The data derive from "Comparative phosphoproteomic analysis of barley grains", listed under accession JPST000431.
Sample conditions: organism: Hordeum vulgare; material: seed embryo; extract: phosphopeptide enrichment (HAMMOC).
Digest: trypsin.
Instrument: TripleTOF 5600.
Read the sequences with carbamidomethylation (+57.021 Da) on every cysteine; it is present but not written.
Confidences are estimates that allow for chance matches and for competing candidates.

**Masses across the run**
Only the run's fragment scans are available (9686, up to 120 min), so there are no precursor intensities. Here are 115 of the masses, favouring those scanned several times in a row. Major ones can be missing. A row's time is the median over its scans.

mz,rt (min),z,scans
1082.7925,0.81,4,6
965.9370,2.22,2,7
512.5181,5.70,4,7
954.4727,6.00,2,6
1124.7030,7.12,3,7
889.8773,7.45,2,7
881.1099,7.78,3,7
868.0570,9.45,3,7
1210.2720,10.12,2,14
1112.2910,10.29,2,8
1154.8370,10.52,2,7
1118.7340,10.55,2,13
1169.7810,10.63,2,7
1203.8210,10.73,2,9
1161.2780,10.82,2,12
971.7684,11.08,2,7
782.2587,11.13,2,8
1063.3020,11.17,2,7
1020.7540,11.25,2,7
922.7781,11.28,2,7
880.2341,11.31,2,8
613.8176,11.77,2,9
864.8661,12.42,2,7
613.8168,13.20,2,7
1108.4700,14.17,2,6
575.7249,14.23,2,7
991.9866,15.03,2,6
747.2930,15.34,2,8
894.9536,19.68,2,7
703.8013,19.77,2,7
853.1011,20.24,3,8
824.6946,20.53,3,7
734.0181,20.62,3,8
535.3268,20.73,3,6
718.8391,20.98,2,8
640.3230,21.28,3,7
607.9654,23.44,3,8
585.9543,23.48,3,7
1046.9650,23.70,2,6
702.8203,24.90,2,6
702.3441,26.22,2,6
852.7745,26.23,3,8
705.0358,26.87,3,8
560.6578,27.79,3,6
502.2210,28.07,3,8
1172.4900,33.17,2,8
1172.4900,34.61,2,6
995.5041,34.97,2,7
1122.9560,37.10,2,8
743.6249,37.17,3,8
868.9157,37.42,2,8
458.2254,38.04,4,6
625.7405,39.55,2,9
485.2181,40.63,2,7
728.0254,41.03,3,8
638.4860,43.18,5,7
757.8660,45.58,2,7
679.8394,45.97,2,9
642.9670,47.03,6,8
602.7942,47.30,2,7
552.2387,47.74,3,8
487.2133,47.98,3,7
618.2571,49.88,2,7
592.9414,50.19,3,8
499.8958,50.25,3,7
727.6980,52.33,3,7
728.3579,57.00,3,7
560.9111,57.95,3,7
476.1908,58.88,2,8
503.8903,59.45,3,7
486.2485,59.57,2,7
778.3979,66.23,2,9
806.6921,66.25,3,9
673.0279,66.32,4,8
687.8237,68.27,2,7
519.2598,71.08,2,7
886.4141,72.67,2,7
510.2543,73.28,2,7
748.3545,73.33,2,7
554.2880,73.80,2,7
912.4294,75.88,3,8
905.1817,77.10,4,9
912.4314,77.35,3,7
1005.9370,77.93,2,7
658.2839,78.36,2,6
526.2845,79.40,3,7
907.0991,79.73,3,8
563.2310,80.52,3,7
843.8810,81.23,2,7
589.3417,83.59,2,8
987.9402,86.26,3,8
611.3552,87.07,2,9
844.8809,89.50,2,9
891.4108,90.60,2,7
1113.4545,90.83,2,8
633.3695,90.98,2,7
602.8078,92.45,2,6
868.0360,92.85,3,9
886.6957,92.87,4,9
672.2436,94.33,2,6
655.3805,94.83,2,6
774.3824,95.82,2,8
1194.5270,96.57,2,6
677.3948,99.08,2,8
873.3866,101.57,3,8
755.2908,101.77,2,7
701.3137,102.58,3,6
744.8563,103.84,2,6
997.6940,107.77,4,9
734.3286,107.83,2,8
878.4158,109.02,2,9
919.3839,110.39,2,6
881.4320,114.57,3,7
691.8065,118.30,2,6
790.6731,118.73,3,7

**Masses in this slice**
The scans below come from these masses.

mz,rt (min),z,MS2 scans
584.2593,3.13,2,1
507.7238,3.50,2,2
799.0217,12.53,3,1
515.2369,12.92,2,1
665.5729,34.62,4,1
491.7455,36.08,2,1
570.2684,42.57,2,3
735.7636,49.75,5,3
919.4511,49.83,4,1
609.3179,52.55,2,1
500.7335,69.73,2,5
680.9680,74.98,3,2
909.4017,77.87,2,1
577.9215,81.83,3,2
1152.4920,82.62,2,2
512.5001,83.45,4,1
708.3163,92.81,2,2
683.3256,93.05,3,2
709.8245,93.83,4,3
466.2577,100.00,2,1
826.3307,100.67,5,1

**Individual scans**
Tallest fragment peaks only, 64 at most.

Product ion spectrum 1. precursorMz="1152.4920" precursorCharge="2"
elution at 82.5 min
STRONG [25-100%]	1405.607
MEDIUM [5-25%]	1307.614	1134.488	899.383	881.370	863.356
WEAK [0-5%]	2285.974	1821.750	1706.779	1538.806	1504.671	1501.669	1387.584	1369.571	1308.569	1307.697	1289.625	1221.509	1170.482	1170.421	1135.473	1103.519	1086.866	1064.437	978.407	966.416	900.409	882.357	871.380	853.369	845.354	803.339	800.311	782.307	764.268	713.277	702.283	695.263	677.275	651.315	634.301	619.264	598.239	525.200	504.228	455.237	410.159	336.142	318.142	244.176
Candidate: STFFDDSVPSSPAYTSGFS[Phospho]PK
Confidence: 0.75
Alternative assignments: STFFDDSVPSSPAYTS[Phospho]GFSPK (0.10)
Labelled peaks (top candidate): 702.28 y6 | 803.34 y7 | 1134.49 y10 | 1221.51 y11 | 1308.57 y12 | 1405.61 y13 | 1504.67 y14 | 1821.75 y17 | 713.28 b6 | 800.31 b7 | 899.38 b8 | 1170.48 b11 | 1501.67 b14 | 598.24 y5-NH3 | 1307.61 y13-H3PO4 | 1387.58 y13-H2O | 845.35 y16-NH3 2+ | 318.14 b3-H2O | 695.26 b6-H2O | 782.31 b7-H2O | 881.37 b8-H2O | 978.41 b9-H2O | 871.38 a8 | 1103.52 precursor-H3PO4 2+ | 525.20 FFDD internal

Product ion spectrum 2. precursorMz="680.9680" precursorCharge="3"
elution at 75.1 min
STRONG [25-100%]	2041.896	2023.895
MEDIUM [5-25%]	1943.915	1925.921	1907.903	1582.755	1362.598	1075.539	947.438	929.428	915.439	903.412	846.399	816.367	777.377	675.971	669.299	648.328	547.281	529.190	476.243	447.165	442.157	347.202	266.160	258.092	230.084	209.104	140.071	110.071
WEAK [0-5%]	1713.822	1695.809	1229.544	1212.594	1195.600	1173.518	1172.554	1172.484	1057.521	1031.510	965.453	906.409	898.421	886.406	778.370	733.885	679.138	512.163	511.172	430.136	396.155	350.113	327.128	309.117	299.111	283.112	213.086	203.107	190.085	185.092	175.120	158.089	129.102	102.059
Candidate: ETNDSLAHKTS[Phospho]ETAEATR
Confidence: 0.85
Alternative assignments: ETNDSLAHKT[Phospho]SETAEATR (0.10)
Labelled peaks (top candidate): 175.12 y1 | 347.20 y3 | 476.24 y4 | 547.28 y5 | 648.33 y6 | 777.38 y7 | 1173.52 y10 | 846.40 y8-H3PO4 | 947.44 y9-H3PO4 | 1075.54 y10-H3PO4 | 1212.59 y11-H3PO4 | 213.09 b2-H2O | 327.13 b3-H2O | 442.16 b4-H2O | 529.19 b5-H2O | 110.07 Imm-H

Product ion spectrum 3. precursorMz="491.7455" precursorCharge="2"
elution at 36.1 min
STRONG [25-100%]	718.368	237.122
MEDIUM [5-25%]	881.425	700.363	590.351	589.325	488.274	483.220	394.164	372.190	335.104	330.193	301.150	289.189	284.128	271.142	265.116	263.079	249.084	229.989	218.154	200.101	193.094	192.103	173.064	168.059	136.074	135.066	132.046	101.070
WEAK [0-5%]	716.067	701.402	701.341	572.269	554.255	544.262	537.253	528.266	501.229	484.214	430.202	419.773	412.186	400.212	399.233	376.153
Candidate: TYETAQAAK
Confidence: 0.99
Labelled peaks: 218.15 y2 | 289.19 y3 | 488.27 y5 | 589.33 y6 | 718.37 y7 | 881.43 y8 | 265.12 b2 | 394.16 b3 | 399.23 y4-H2O | 400.21 y4-NH3 | 700.36 y7-H2O | 701.34 y7-NH3 | 376.15 b3-H2O | 237.12 a2 | 483.22 precursor-NH3 2+ | 200.10 AQ internal | 301.15 TAQ internal | 101.07 Imm-Q | 136.07 Imm-Y

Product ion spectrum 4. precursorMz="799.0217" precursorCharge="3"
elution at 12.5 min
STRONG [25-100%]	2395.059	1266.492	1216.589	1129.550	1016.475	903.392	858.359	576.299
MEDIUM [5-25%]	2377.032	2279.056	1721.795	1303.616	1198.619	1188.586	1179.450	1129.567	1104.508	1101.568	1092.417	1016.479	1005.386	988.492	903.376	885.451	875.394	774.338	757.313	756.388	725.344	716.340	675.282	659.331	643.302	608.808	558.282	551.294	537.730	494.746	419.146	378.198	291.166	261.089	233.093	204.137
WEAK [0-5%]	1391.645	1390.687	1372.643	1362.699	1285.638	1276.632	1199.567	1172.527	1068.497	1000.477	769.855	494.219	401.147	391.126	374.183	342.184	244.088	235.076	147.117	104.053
Candidate: MEEERVELLSSSM[Oxidation]TT[Phospho]PTSSGK
Confidence: 0.98
Labelled peaks: 204.14 y2 | 291.17 y3 | 378.20 y4 | 576.30 y6 | 757.31 y7 | 858.36 y8 | 1005.39 y9 | 1092.42 y10 | 1179.45 y11 | 1266.49 y12 | 261.09 b2 | 675.28 b5 | 774.34 b6 | 903.39 b7 | 1016.48 b8 | 1129.55 b9 | 1216.59 b10 | 608.81 b10 2+ | 1303.62 b11 | 558.28 y6-H2O | 659.33 y7-H3PO4 | 1199.57 b10-NH3 | 643.30 b11-H2O 2+ | 1372.64 b12-H2O | 1721.80 b15-H3PO4 | 233.09 a2 | 875.39 a7 | 1188.59 a10 | 235.08 SM[Oxidation] internal | 104.05 Imm-M

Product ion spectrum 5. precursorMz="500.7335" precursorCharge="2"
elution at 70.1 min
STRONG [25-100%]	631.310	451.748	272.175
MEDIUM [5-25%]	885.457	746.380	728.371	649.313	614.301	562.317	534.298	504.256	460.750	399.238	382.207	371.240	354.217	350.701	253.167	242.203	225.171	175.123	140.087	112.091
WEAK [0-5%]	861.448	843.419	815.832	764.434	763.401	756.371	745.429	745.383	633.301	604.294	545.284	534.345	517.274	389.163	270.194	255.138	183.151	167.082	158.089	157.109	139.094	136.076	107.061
Candidate: RLEYS[Phospho]PR
Confidence: 0.85
Labelled peaks: 272.18 y2 | 270.19 b2 | 399.24 b3 | 157.11 y1-H2O | 504.26 y4-H3PO4 | 633.30 y5-H3PO4 | 746.38 y6-H3PO4 | 253.17 b2-NH3 | 382.21 b3-NH3 | 631.31 b5-H3PO4 | 728.37 b6-H3PO4 | 371.24 a3 | 451.75 precursor-H3PO4 2+ | 136.08 Imm-Y

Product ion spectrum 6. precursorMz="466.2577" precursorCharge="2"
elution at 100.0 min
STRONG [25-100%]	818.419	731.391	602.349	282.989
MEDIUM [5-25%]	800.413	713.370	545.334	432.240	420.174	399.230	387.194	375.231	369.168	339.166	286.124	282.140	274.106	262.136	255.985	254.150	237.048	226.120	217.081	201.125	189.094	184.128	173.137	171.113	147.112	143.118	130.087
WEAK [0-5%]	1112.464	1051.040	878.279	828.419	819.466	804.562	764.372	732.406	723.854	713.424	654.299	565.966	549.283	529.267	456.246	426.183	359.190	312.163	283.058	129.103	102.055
Candidate: ISEGLGLDK
Confidence: 0.99
Labelled peaks: 147.11 y1 | 262.14 y2 | 375.23 y3 | 432.24 y4 | 545.33 y5 | 602.35 y6 | 731.39 y7 | 818.42 y8 | 201.13 b2 | 387.19 b4 | 129.10 y1-H2O | 130.09 y1-NH3 | 713.37 y7-H2O | 800.41 y8-H2O | 359.19 a4 | 143.12 GL-CO internal | 171.11 GL internal | 217.08 SE internal | 102.06 Imm-E

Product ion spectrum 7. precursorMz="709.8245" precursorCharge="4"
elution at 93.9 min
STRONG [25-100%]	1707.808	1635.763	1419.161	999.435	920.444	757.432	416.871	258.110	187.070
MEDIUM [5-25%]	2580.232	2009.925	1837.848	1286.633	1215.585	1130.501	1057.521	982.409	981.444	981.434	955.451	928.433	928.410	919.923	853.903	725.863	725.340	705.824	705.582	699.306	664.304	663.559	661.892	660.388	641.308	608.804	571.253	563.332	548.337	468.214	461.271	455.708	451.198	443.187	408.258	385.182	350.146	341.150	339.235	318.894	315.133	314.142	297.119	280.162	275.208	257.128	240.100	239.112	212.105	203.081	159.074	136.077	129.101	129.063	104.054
Candidate: DAAGQQQQTAMAGEYAGTHGTEATGEKK
Confidence: 0.99
Labelled peaks: 275.21 y2 | 461.27 y4 | 1057.52 y10 | 1215.59 y12 | 1286.63 y13 | 725.34 y14 2+ | 1635.76 y16 | 853.90 y17 2+ | 1837.85 y18 | 2009.93 y20 | 187.07 b2 | 258.11 b3 | 315.13 b4 | 443.19 b5 | 571.25 b6 | 699.31 b7 | 928.41 b9 | 999.44 b10 | 1130.50 b11 | 129.10 y1-H2O | 240.10 b3-H2O | 297.12 b4-H2O | 981.43 b10-H2O | 982.41 b10-NH3 | 159.07 a2 | 705.58 precursor-NH3 4+ | 239.11 TH internal | 385.18 QQQ internal | 104.05 Imm-M | 136.08 Imm-Y

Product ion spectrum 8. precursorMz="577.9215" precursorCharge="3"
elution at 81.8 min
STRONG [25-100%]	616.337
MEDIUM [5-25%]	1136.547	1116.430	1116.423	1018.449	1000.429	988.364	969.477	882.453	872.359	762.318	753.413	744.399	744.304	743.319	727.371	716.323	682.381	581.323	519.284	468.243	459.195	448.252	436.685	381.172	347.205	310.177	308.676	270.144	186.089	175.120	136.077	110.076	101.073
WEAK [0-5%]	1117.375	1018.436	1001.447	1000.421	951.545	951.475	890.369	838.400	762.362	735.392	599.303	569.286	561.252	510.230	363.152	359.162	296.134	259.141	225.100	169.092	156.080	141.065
Candidate: YAHSSS[Phospho]FQQPATATR
Confidence: 0.55
Alternative assignments: YAHSS[Phospho]SFQQPATATR (0.40); YAHS[Phospho]SSFQQPATATR (0.05)
Labelled peaks (top candidate): 175.12 y1 | 347.21 y3 | 448.25 y4 | 519.28 y5 | 616.34 y6 | 308.68 y6 2+ | 744.40 y7 | 459.20 b4 | 988.36 b8 | 1116.42 b9 | 259.14 y2-NH3 | 599.30 y6-NH3 | 727.37 y7-NH3 | 762.32 b7-H3PO4 | 890.37 b8-H3PO4 | 1018.44 b9-H3PO4 | 225.10 HS internal | 270.14 PAT internal | 296.13 AHS internal | 101.07 Imm-Q | 136.08 Imm-Y

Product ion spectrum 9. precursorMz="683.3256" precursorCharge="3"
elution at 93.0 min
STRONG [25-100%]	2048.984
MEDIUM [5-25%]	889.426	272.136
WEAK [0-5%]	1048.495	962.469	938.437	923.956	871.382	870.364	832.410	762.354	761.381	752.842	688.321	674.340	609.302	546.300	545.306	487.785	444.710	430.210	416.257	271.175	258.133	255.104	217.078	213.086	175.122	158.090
Candidate: RN[Deamidated]SRGEGEISEASEEQIR
Confidence: 0.60
Alternative assignments: R[Deamidated]NSRGEGEISEASEEQIR (0.30)
Labelled peaks (top candidate): 175.12 y1 | 416.26 y3 | 545.31 y4 | 674.34 y5 | 761.38 y6 | 832.41 y7 | 1048.50 y9 | 272.14 b2 | 258.13 b4 2+ | 158.09 y1-NH3 | 271.18 y2-NH3 | 255.10 b2-NH3 | 870.36 b8-NH3

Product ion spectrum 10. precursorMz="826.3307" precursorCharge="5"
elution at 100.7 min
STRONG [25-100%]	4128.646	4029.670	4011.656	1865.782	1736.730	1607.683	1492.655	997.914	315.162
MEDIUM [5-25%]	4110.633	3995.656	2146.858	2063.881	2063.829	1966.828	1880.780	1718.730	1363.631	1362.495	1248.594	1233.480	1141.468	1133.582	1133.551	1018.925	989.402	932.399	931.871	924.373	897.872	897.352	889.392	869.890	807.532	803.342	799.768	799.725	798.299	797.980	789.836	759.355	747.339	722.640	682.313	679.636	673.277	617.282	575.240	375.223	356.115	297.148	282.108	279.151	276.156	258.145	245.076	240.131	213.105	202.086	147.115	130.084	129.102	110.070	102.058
Candidate: NSIAGHGHDHDHGQDTGGSNS[Phospho]TEEDEDDAAMREAEVEK
Confidence: 0.75
Alternative assignments: NSIAGHGHDHDHGQDTGGS[Phospho]NSTEEDEDDAAMREAEVEK (0.15); NSIAGHGHDHDHGQDTGGSNST[Phospho]EEDEDDAAMREAEVEK (0.05)
Labelled peaks (top candidate): 147.12 y1 | 276.16 y2 | 375.22 y3 | 1133.55 y10 | 1248.59 y11 | 1363.63 y12 | 682.31 y12 2+ | 1492.66 y13 | 1607.68 y14 | 1865.78 y16 | 1966.83 y17 | 202.09 b2 | 315.16 b3 | 889.39 b9 | 1141.47 b11 | 789.84 b15 2+ | 1736.73 b17 | 1880.78 b19 | 997.91 b20 2+ | 797.98 b23 3+ | 129.10 y1-H2O | 130.08 y1-NH3 | 258.15 y2-H2O | 279.15 y5-H2O 2+ | 924.37 y16-H2O 2+ | 1718.73 b17-H2O | 931.87 b19-H2O 2+ | 989.40 b20-NH3 2+ | 2063.83 b21-H3PO4 | 245.08 ED internal | 110.07 Imm-H

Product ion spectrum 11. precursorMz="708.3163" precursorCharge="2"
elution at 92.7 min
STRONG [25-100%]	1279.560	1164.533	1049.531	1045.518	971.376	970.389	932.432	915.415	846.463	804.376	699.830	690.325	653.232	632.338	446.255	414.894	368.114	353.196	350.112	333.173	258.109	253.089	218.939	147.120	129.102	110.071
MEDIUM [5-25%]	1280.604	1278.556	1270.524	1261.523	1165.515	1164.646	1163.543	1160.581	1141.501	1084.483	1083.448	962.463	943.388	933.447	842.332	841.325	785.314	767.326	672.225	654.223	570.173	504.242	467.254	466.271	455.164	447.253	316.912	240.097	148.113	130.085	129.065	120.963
Candidate: HDDSDTLGEIGEK
Confidence: 0.99
Labelled peaks: 333.17 y3 | 446.26 y4 | 846.46 y8 | 1163.54 y11 | 1278.56 y12 | 253.09 b2 | 368.11 b3 | 570.17 b5 | 841.33 b8 | 970.39 b9 | 1083.45 b10 | 129.10 y1-H2O | 130.09 y1-NH3 | 1261.52 y12-NH3 | 350.11 b3-H2O | 110.07 Imm-H

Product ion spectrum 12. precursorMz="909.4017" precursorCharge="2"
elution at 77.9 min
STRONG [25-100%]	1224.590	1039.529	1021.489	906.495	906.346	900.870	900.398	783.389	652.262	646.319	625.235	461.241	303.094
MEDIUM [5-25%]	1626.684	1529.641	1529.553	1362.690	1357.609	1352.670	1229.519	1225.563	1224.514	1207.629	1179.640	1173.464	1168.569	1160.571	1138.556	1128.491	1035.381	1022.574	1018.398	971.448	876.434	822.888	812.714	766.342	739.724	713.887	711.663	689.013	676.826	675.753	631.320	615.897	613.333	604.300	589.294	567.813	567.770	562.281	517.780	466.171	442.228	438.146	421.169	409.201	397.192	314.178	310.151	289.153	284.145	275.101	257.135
Candidate: [Acetyl]-MEYQGQQQHGQATNR
Confidence: 0.99
Labelled peaks: 461.24 y4 | 589.29 y5 | 646.32 y6 | 783.39 y7 | 1224.59 y11 | 676.83 y12 2+ | 822.89 y14 2+ | 466.17 b3 | 1229.52 b10 | 1529.64 b13 | 1021.49 y9-H2O | 1018.40 b8-NH3 | 1626.68 b14-NH3 | 275.10 a2 | 900.40 precursor-H2O 2+

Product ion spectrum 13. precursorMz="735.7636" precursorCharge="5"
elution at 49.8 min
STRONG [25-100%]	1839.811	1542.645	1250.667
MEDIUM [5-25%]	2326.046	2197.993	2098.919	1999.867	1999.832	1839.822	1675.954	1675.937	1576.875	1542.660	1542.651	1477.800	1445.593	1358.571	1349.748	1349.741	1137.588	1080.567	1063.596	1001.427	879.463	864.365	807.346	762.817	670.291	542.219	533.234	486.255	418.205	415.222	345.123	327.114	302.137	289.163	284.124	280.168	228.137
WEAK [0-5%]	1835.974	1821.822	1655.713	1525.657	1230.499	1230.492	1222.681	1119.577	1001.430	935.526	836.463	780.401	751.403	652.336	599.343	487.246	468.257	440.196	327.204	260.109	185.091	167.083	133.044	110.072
Candidate: ATEIAIVTHGSGIVQVVCPSIPSGAGGDHGHHDEGGR
Confidence: 0.99
Labelled peaks: 289.16 y3 | 418.21 y4 | 533.23 y5 | 670.29 y6 | 807.35 y7 | 864.37 y8 | 1001.43 y9 | 1230.50 y12 | 1358.57 y14 | 1445.59 y15 | 1542.65 y16 | 1655.71 y17 | 1839.81 y19 | 1999.83 y20 | 2098.92 y21 | 2197.99 y22 | 2326.05 y23 | 302.14 b3 | 415.22 b4 | 486.26 b5 | 599.34 b6 | 1080.57 b11 | 1137.59 b12 | 1250.67 b13 | 1349.74 b14 | 1477.80 b15 | 1576.88 b16 | 1675.94 b17 | 1835.97 b18 | 762.82 y16-H2O 2+ | 1821.82 y19-H2O | 284.12 b3-H2O | 1119.58 b12-H2O | 1222.68 a13 | 167.08 PS-H2O internal | 185.09 PS internal | 228.14 VQ internal | 327.11 CPS-H2O internal | 327.20 VQV internal | 345.12 CPS internal | 110.07 Imm-H | 133.04 Imm-C(cam)

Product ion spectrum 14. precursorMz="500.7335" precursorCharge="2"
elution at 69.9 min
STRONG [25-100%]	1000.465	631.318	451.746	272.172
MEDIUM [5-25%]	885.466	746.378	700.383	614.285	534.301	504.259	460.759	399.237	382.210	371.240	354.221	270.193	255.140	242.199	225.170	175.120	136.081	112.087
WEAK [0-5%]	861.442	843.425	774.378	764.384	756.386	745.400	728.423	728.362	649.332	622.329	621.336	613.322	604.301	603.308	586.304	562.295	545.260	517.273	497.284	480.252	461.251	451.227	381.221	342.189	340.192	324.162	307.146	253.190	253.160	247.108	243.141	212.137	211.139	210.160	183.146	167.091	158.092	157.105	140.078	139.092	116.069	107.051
Same precursor as scan 5 and at about the same time. Recurring here: that scan's b2, b3 and y2.
Candidate: RLEYS[Phospho]PR
Confidence: 0.99
Labelled peaks: 175.12 y1 | 272.17 y2 | 270.19 b2 | 399.24 b3 | 562.30 b4 | 158.09 y1-NH3 | 504.26 y4-H3PO4 | 746.38 y6-H3PO4 | 381.22 b3-H2O | 382.21 b3-NH3 | 631.32 b5-H3PO4 | 242.20 a2 | 371.24 a3 | 534.30 a4 | 451.75 precursor-H3PO4 2+ | 1000.47 precursor | 112.09 Imm-R-NH3

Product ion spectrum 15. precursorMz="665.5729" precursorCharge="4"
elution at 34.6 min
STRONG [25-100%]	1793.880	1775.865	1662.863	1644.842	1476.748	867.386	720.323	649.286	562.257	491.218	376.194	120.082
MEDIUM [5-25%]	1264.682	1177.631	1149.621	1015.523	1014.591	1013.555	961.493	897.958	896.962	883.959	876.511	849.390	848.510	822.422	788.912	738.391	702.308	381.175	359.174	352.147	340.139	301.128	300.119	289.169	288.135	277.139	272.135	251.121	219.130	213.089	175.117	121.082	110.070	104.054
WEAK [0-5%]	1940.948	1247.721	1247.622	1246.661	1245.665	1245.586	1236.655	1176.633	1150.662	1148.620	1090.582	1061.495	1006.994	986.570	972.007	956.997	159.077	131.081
Candidate: HRGPITTIHYSPDVSMFASADSNR
Confidence: 0.90
Labelled peaks: 175.12 y1 | 376.19 y3 | 491.22 y4 | 562.26 y5 | 649.29 y6 | 720.32 y7 | 867.39 y8 | 876.51 b8 | 1013.56 b9 | 1176.63 b10 | 272.14 y2-NH3 | 359.17 y3-NH3 | 702.31 y7-H2O | 352.15 y7-NH3 2+ | 849.39 y8-H2O | 277.14 b2-NH3 | 1245.67 b11-H2O | 822.42 b15-H2O 2+ | 1775.87 b16-NH3 | 848.51 a8 | 1148.62 a10 | 131.08 AS-CO internal | 159.08 AS internal | 300.12 SPD internal | 301.13 HY internal | 104.05 Imm-M | 110.07 Imm-H | 120.08 Imm-F

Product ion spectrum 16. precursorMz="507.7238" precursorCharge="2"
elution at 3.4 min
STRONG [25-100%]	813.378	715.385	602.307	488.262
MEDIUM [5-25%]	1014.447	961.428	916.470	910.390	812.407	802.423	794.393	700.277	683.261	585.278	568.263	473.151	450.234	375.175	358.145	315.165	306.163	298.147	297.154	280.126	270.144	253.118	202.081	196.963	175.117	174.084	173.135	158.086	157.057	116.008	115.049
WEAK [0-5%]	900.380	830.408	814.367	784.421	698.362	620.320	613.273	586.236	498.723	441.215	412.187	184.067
Candidate: NSLNIS[Phospho]MR
Confidence: 0.99
Labelled peaks: 175.12 y1 | 306.16 y2 | 473.15 y3 | 586.24 y4 | 700.28 y5 | 813.38 y6 | 900.38 y7 | 202.08 b2 | 315.17 b3 | 375.18 y3-H3PO4 | 488.26 y4-H3PO4 | 602.31 y5-H3PO4 | 683.26 y5-NH3 | 715.39 y6-H3PO4 | 802.42 y7-H3PO4 | 184.07 b2-H2O | 297.15 b3-H2O | 412.19 b4-NH3 | 174.08 a2 | 498.72 precursor-H2O 2+

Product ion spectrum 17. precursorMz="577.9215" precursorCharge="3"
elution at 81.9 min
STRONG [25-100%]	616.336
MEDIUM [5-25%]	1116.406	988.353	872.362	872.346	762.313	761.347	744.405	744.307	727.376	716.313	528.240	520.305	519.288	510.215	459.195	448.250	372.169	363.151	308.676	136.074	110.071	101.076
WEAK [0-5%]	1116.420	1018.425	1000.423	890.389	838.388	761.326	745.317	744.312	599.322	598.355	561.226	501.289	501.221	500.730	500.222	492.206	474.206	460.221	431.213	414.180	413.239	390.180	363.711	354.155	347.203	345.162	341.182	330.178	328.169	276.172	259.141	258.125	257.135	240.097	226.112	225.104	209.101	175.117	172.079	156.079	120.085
Candidate: YAHSSS[Phospho]FQQPATATR
Confidence: 0.60
Alternative assignments: YAHSS[Phospho]SFQQPATATR (0.35)
Labelled peaks (top candidate): 175.12 y1 | 276.17 y2 | 347.20 y3 | 448.25 y4 | 519.29 y5 | 616.34 y6 | 308.68 y6 2+ | 744.41 y7 | 372.17 b3 | 459.20 b4 | 988.35 b8 | 1116.42 b9 | 259.14 y2-NH3 | 330.18 y3-NH3 | 599.32 y6-NH3 | 727.38 y7-NH3 | 354.16 b3-H2O | 762.31 b7-H3PO4 | 890.39 b8-H3PO4 | 1018.43 b9-H3PO4 | 209.10 AH internal | 341.18 PATA internal | 110.07 Imm-H | 136.07 Imm-Y

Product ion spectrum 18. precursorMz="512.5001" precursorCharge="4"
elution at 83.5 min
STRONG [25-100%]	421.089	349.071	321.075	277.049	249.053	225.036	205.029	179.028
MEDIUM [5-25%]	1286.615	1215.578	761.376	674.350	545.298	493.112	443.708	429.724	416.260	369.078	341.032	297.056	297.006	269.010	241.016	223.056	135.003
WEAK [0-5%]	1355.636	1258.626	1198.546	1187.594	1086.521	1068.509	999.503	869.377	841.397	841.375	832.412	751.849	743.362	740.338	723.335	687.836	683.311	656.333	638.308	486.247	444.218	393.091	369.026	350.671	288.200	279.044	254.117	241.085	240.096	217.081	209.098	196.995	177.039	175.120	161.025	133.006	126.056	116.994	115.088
Candidate: RNSRGEGEISEASEEQIR
Confidence: 0.99
Labelled peaks: 175.12 y1 | 288.20 y2 | 416.26 y3 | 545.30 y4 | 674.35 y5 | 761.38 y6 | 832.41 y7 | 350.67 b6 2+ | 443.71 b8 2+ | 999.50 b9 | 1086.52 b10 | 1215.58 b11 | 1286.62 b12 | 751.85 b14 2+ | 656.33 y5-H2O | 743.36 y6-H2O | 683.31 b6-NH3 | 740.34 b7-NH3 | 869.38 b8-NH3 | 1068.51 b10-H2O | 1198.55 b11-NH3 | 1355.64 b13-H2O

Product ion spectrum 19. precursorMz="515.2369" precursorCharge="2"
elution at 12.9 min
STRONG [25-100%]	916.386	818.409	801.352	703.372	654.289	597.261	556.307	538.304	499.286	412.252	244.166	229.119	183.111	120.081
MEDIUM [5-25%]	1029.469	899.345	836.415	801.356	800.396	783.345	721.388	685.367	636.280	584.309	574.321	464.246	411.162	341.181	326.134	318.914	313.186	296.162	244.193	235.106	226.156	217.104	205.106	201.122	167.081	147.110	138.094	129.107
Candidate: LDFGSVS[Phospho]PK
Confidence: 0.99
Labelled peaks: 147.11 y1 | 244.17 y2 | 411.16 y3 | 597.26 y5 | 654.29 y6 | 801.35 y7 | 916.39 y8 | 229.12 b2 | 226.16 y2-H2O | 313.19 y3-H3PO4 | 412.25 y4-H3PO4 | 499.29 y5-H3PO4 | 556.31 y6-H3PO4 | 636.28 y6-H2O | 703.37 y7-H3PO4 | 783.35 y7-H2O | 818.41 y8-H3PO4 | 899.35 y8-NH3 | 201.12 a2 | 1029.47 precursor | 120.08 Imm-F

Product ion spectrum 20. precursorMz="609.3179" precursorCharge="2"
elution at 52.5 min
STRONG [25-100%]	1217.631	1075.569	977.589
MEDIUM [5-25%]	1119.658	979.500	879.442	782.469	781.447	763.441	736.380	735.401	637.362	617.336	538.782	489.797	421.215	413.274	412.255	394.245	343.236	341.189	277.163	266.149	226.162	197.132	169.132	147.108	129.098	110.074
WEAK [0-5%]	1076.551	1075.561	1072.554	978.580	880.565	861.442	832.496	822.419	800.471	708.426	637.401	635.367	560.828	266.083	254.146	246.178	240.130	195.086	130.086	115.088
Candidate: AAPVGSPKS[Phospho]PVK
Confidence: 0.98
Labelled peaks: 246.18 y2 | 343.24 y3 | 822.42 y7 | 879.44 y8 | 1075.56 y10 | 240.13 b3 | 130.09 y1-NH3 | 412.26 y4-H3PO4 | 637.40 y6-H3PO4 | 781.45 y8-H3PO4 | 861.44 y8-H2O | 977.59 y10-H3PO4 | 115.09 a2 | 1217.63 precursor

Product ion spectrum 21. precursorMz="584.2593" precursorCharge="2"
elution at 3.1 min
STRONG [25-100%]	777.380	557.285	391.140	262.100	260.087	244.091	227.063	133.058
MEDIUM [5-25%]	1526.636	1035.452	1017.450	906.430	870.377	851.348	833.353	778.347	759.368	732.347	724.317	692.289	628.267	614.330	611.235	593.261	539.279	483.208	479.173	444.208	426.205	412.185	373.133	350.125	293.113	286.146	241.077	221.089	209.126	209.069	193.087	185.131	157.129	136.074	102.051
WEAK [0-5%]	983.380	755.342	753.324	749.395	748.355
Candidate: ALSGDLGYEEN
Confidence: 0.99
Labelled peaks: 262.10 y2 | 391.14 y3 | 611.24 y5 | 724.32 y6 | 983.38 y9 | 185.13 b2 | 444.21 b5 | 557.29 b6 | 777.38 b8 | 906.43 b9 | 1035.45 b10 | 244.09 y2-H2O | 373.13 y3-H2O | 426.21 b5-H2O | 539.28 b6-H2O | 759.37 b8-H2O | 1017.45 b10-H2O | 260.09 SGD internal | 293.11 YE internal | 479.17 GYEE internal | 136.07 Imm-Y

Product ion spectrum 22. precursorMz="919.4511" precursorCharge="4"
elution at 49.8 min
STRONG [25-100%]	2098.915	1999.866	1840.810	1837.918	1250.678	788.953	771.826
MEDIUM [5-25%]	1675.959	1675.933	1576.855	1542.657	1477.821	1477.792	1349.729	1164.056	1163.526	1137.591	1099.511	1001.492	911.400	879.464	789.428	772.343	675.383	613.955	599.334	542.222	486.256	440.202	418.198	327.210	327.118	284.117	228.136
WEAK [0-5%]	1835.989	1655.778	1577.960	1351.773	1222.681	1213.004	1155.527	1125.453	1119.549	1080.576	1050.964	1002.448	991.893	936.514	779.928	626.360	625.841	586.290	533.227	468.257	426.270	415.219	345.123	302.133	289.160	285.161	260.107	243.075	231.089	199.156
The same neutral mass as scan 13, in a different charge state and at about the same time. Recurring here: scan 13's b17, b18, y3, y4, y5, y16, y20 and y21.
Candidate: ATEIAIVTHGSGIVQVVCPSIPSGAGGDHGHHDEGGR
Confidence: 0.90
Labelled peaks: 289.16 y3 | 418.20 y4 | 533.23 y5 | 1542.66 y16 | 771.83 y16 2+ | 1999.87 y20 | 2098.92 y21 | 1099.51 y22 2+ | 1163.53 y23 2+ | 302.13 b3 | 415.22 b4 | 486.26 b5 | 599.33 b6 | 936.51 b9 | 1080.58 b11 | 1137.59 b12 | 1250.68 b13 | 625.84 b13 2+ | 1349.73 b14 | 675.38 b14 2+ | 1477.79 b15 | 1576.86 b16 | 788.95 b16 2+ | 1675.93 b17 | 1835.99 b18 | 911.40 y19-H2O 2+ | 991.89 y20-NH3 2+ | 779.93 b16-H2O 2+ | 1222.68 a13 | 228.14 VQ internal | 260.11 VC internal | 345.12 CPS internal | 426.27 VQVV internal

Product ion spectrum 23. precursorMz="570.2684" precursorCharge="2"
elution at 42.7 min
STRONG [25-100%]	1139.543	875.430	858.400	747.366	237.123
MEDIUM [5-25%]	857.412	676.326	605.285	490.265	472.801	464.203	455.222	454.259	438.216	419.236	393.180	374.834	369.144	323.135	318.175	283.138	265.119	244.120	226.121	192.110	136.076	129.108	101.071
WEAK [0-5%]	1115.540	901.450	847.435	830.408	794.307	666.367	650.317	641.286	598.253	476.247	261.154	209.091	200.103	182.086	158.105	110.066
Candidate: TYQAADATGNK
Confidence: 0.99
Labelled peaks: 261.15 y2 | 318.18 y3 | 490.27 y5 | 605.29 y6 | 676.33 y7 | 747.37 y8 | 875.43 y9 | 438.22 y9 2+ | 265.12 b2 | 393.18 b3 | 857.41 y9-H2O | 858.40 y9-NH3 | 237.12 a2 | 200.10 QA internal | 101.07 Imm-Q | 136.08 Imm-Y

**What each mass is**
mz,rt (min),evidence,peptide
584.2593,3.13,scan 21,ALSGDLGYEEN
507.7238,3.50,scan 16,NSLNIS[Phospho]MR
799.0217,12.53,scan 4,MEEERVELLSSSM[Oxidation]TT[Phospho]PTSSGK
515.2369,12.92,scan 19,LDFGSVS[Phospho]PK
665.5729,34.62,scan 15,HRGPITTIHYSPDVSMFASADSNR
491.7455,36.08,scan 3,TYETAQAAK
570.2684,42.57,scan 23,TYQAADATGNK
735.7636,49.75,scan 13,ATEIAIVTHGSGIVQVVCPSIPSGAGGDHGHHDEGGR
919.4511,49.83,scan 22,ATEIAIVTHGSGIVQVVCPSIPSGAGGDHGHHDEGGR
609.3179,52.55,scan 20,AAPVGSPKS[Phospho]PVK
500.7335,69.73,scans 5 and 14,RLEYS[Phospho]PR
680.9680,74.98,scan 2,ETNDSLAHKTS[Phospho]ETAEATR (site uncertain)
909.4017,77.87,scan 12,[Acetyl]-MEYQGQQQHGQATNR
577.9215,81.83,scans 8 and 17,YAHSSS[Phospho]FQQPATATR (site uncertain)
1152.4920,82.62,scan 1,STFFDDSVPSSPAYTSGFS[Phospho]PK (site uncertain)
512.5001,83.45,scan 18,RNSRGEGEISEASEEQIR
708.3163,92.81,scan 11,HDDSDTLGEIGEK
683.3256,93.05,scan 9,RN[Deamidated]SRGEGEISEASEEQIR (site uncertain)
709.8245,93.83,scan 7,DAAGQQQQTAMAGEYAGTHGTEATGEKK
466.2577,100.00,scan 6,ISEGLGLDK
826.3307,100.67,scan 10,NSIAGHGHDHDHGQDTGGSNS[Phospho]TEEDEDDAAMREAEVEK (site uncertain)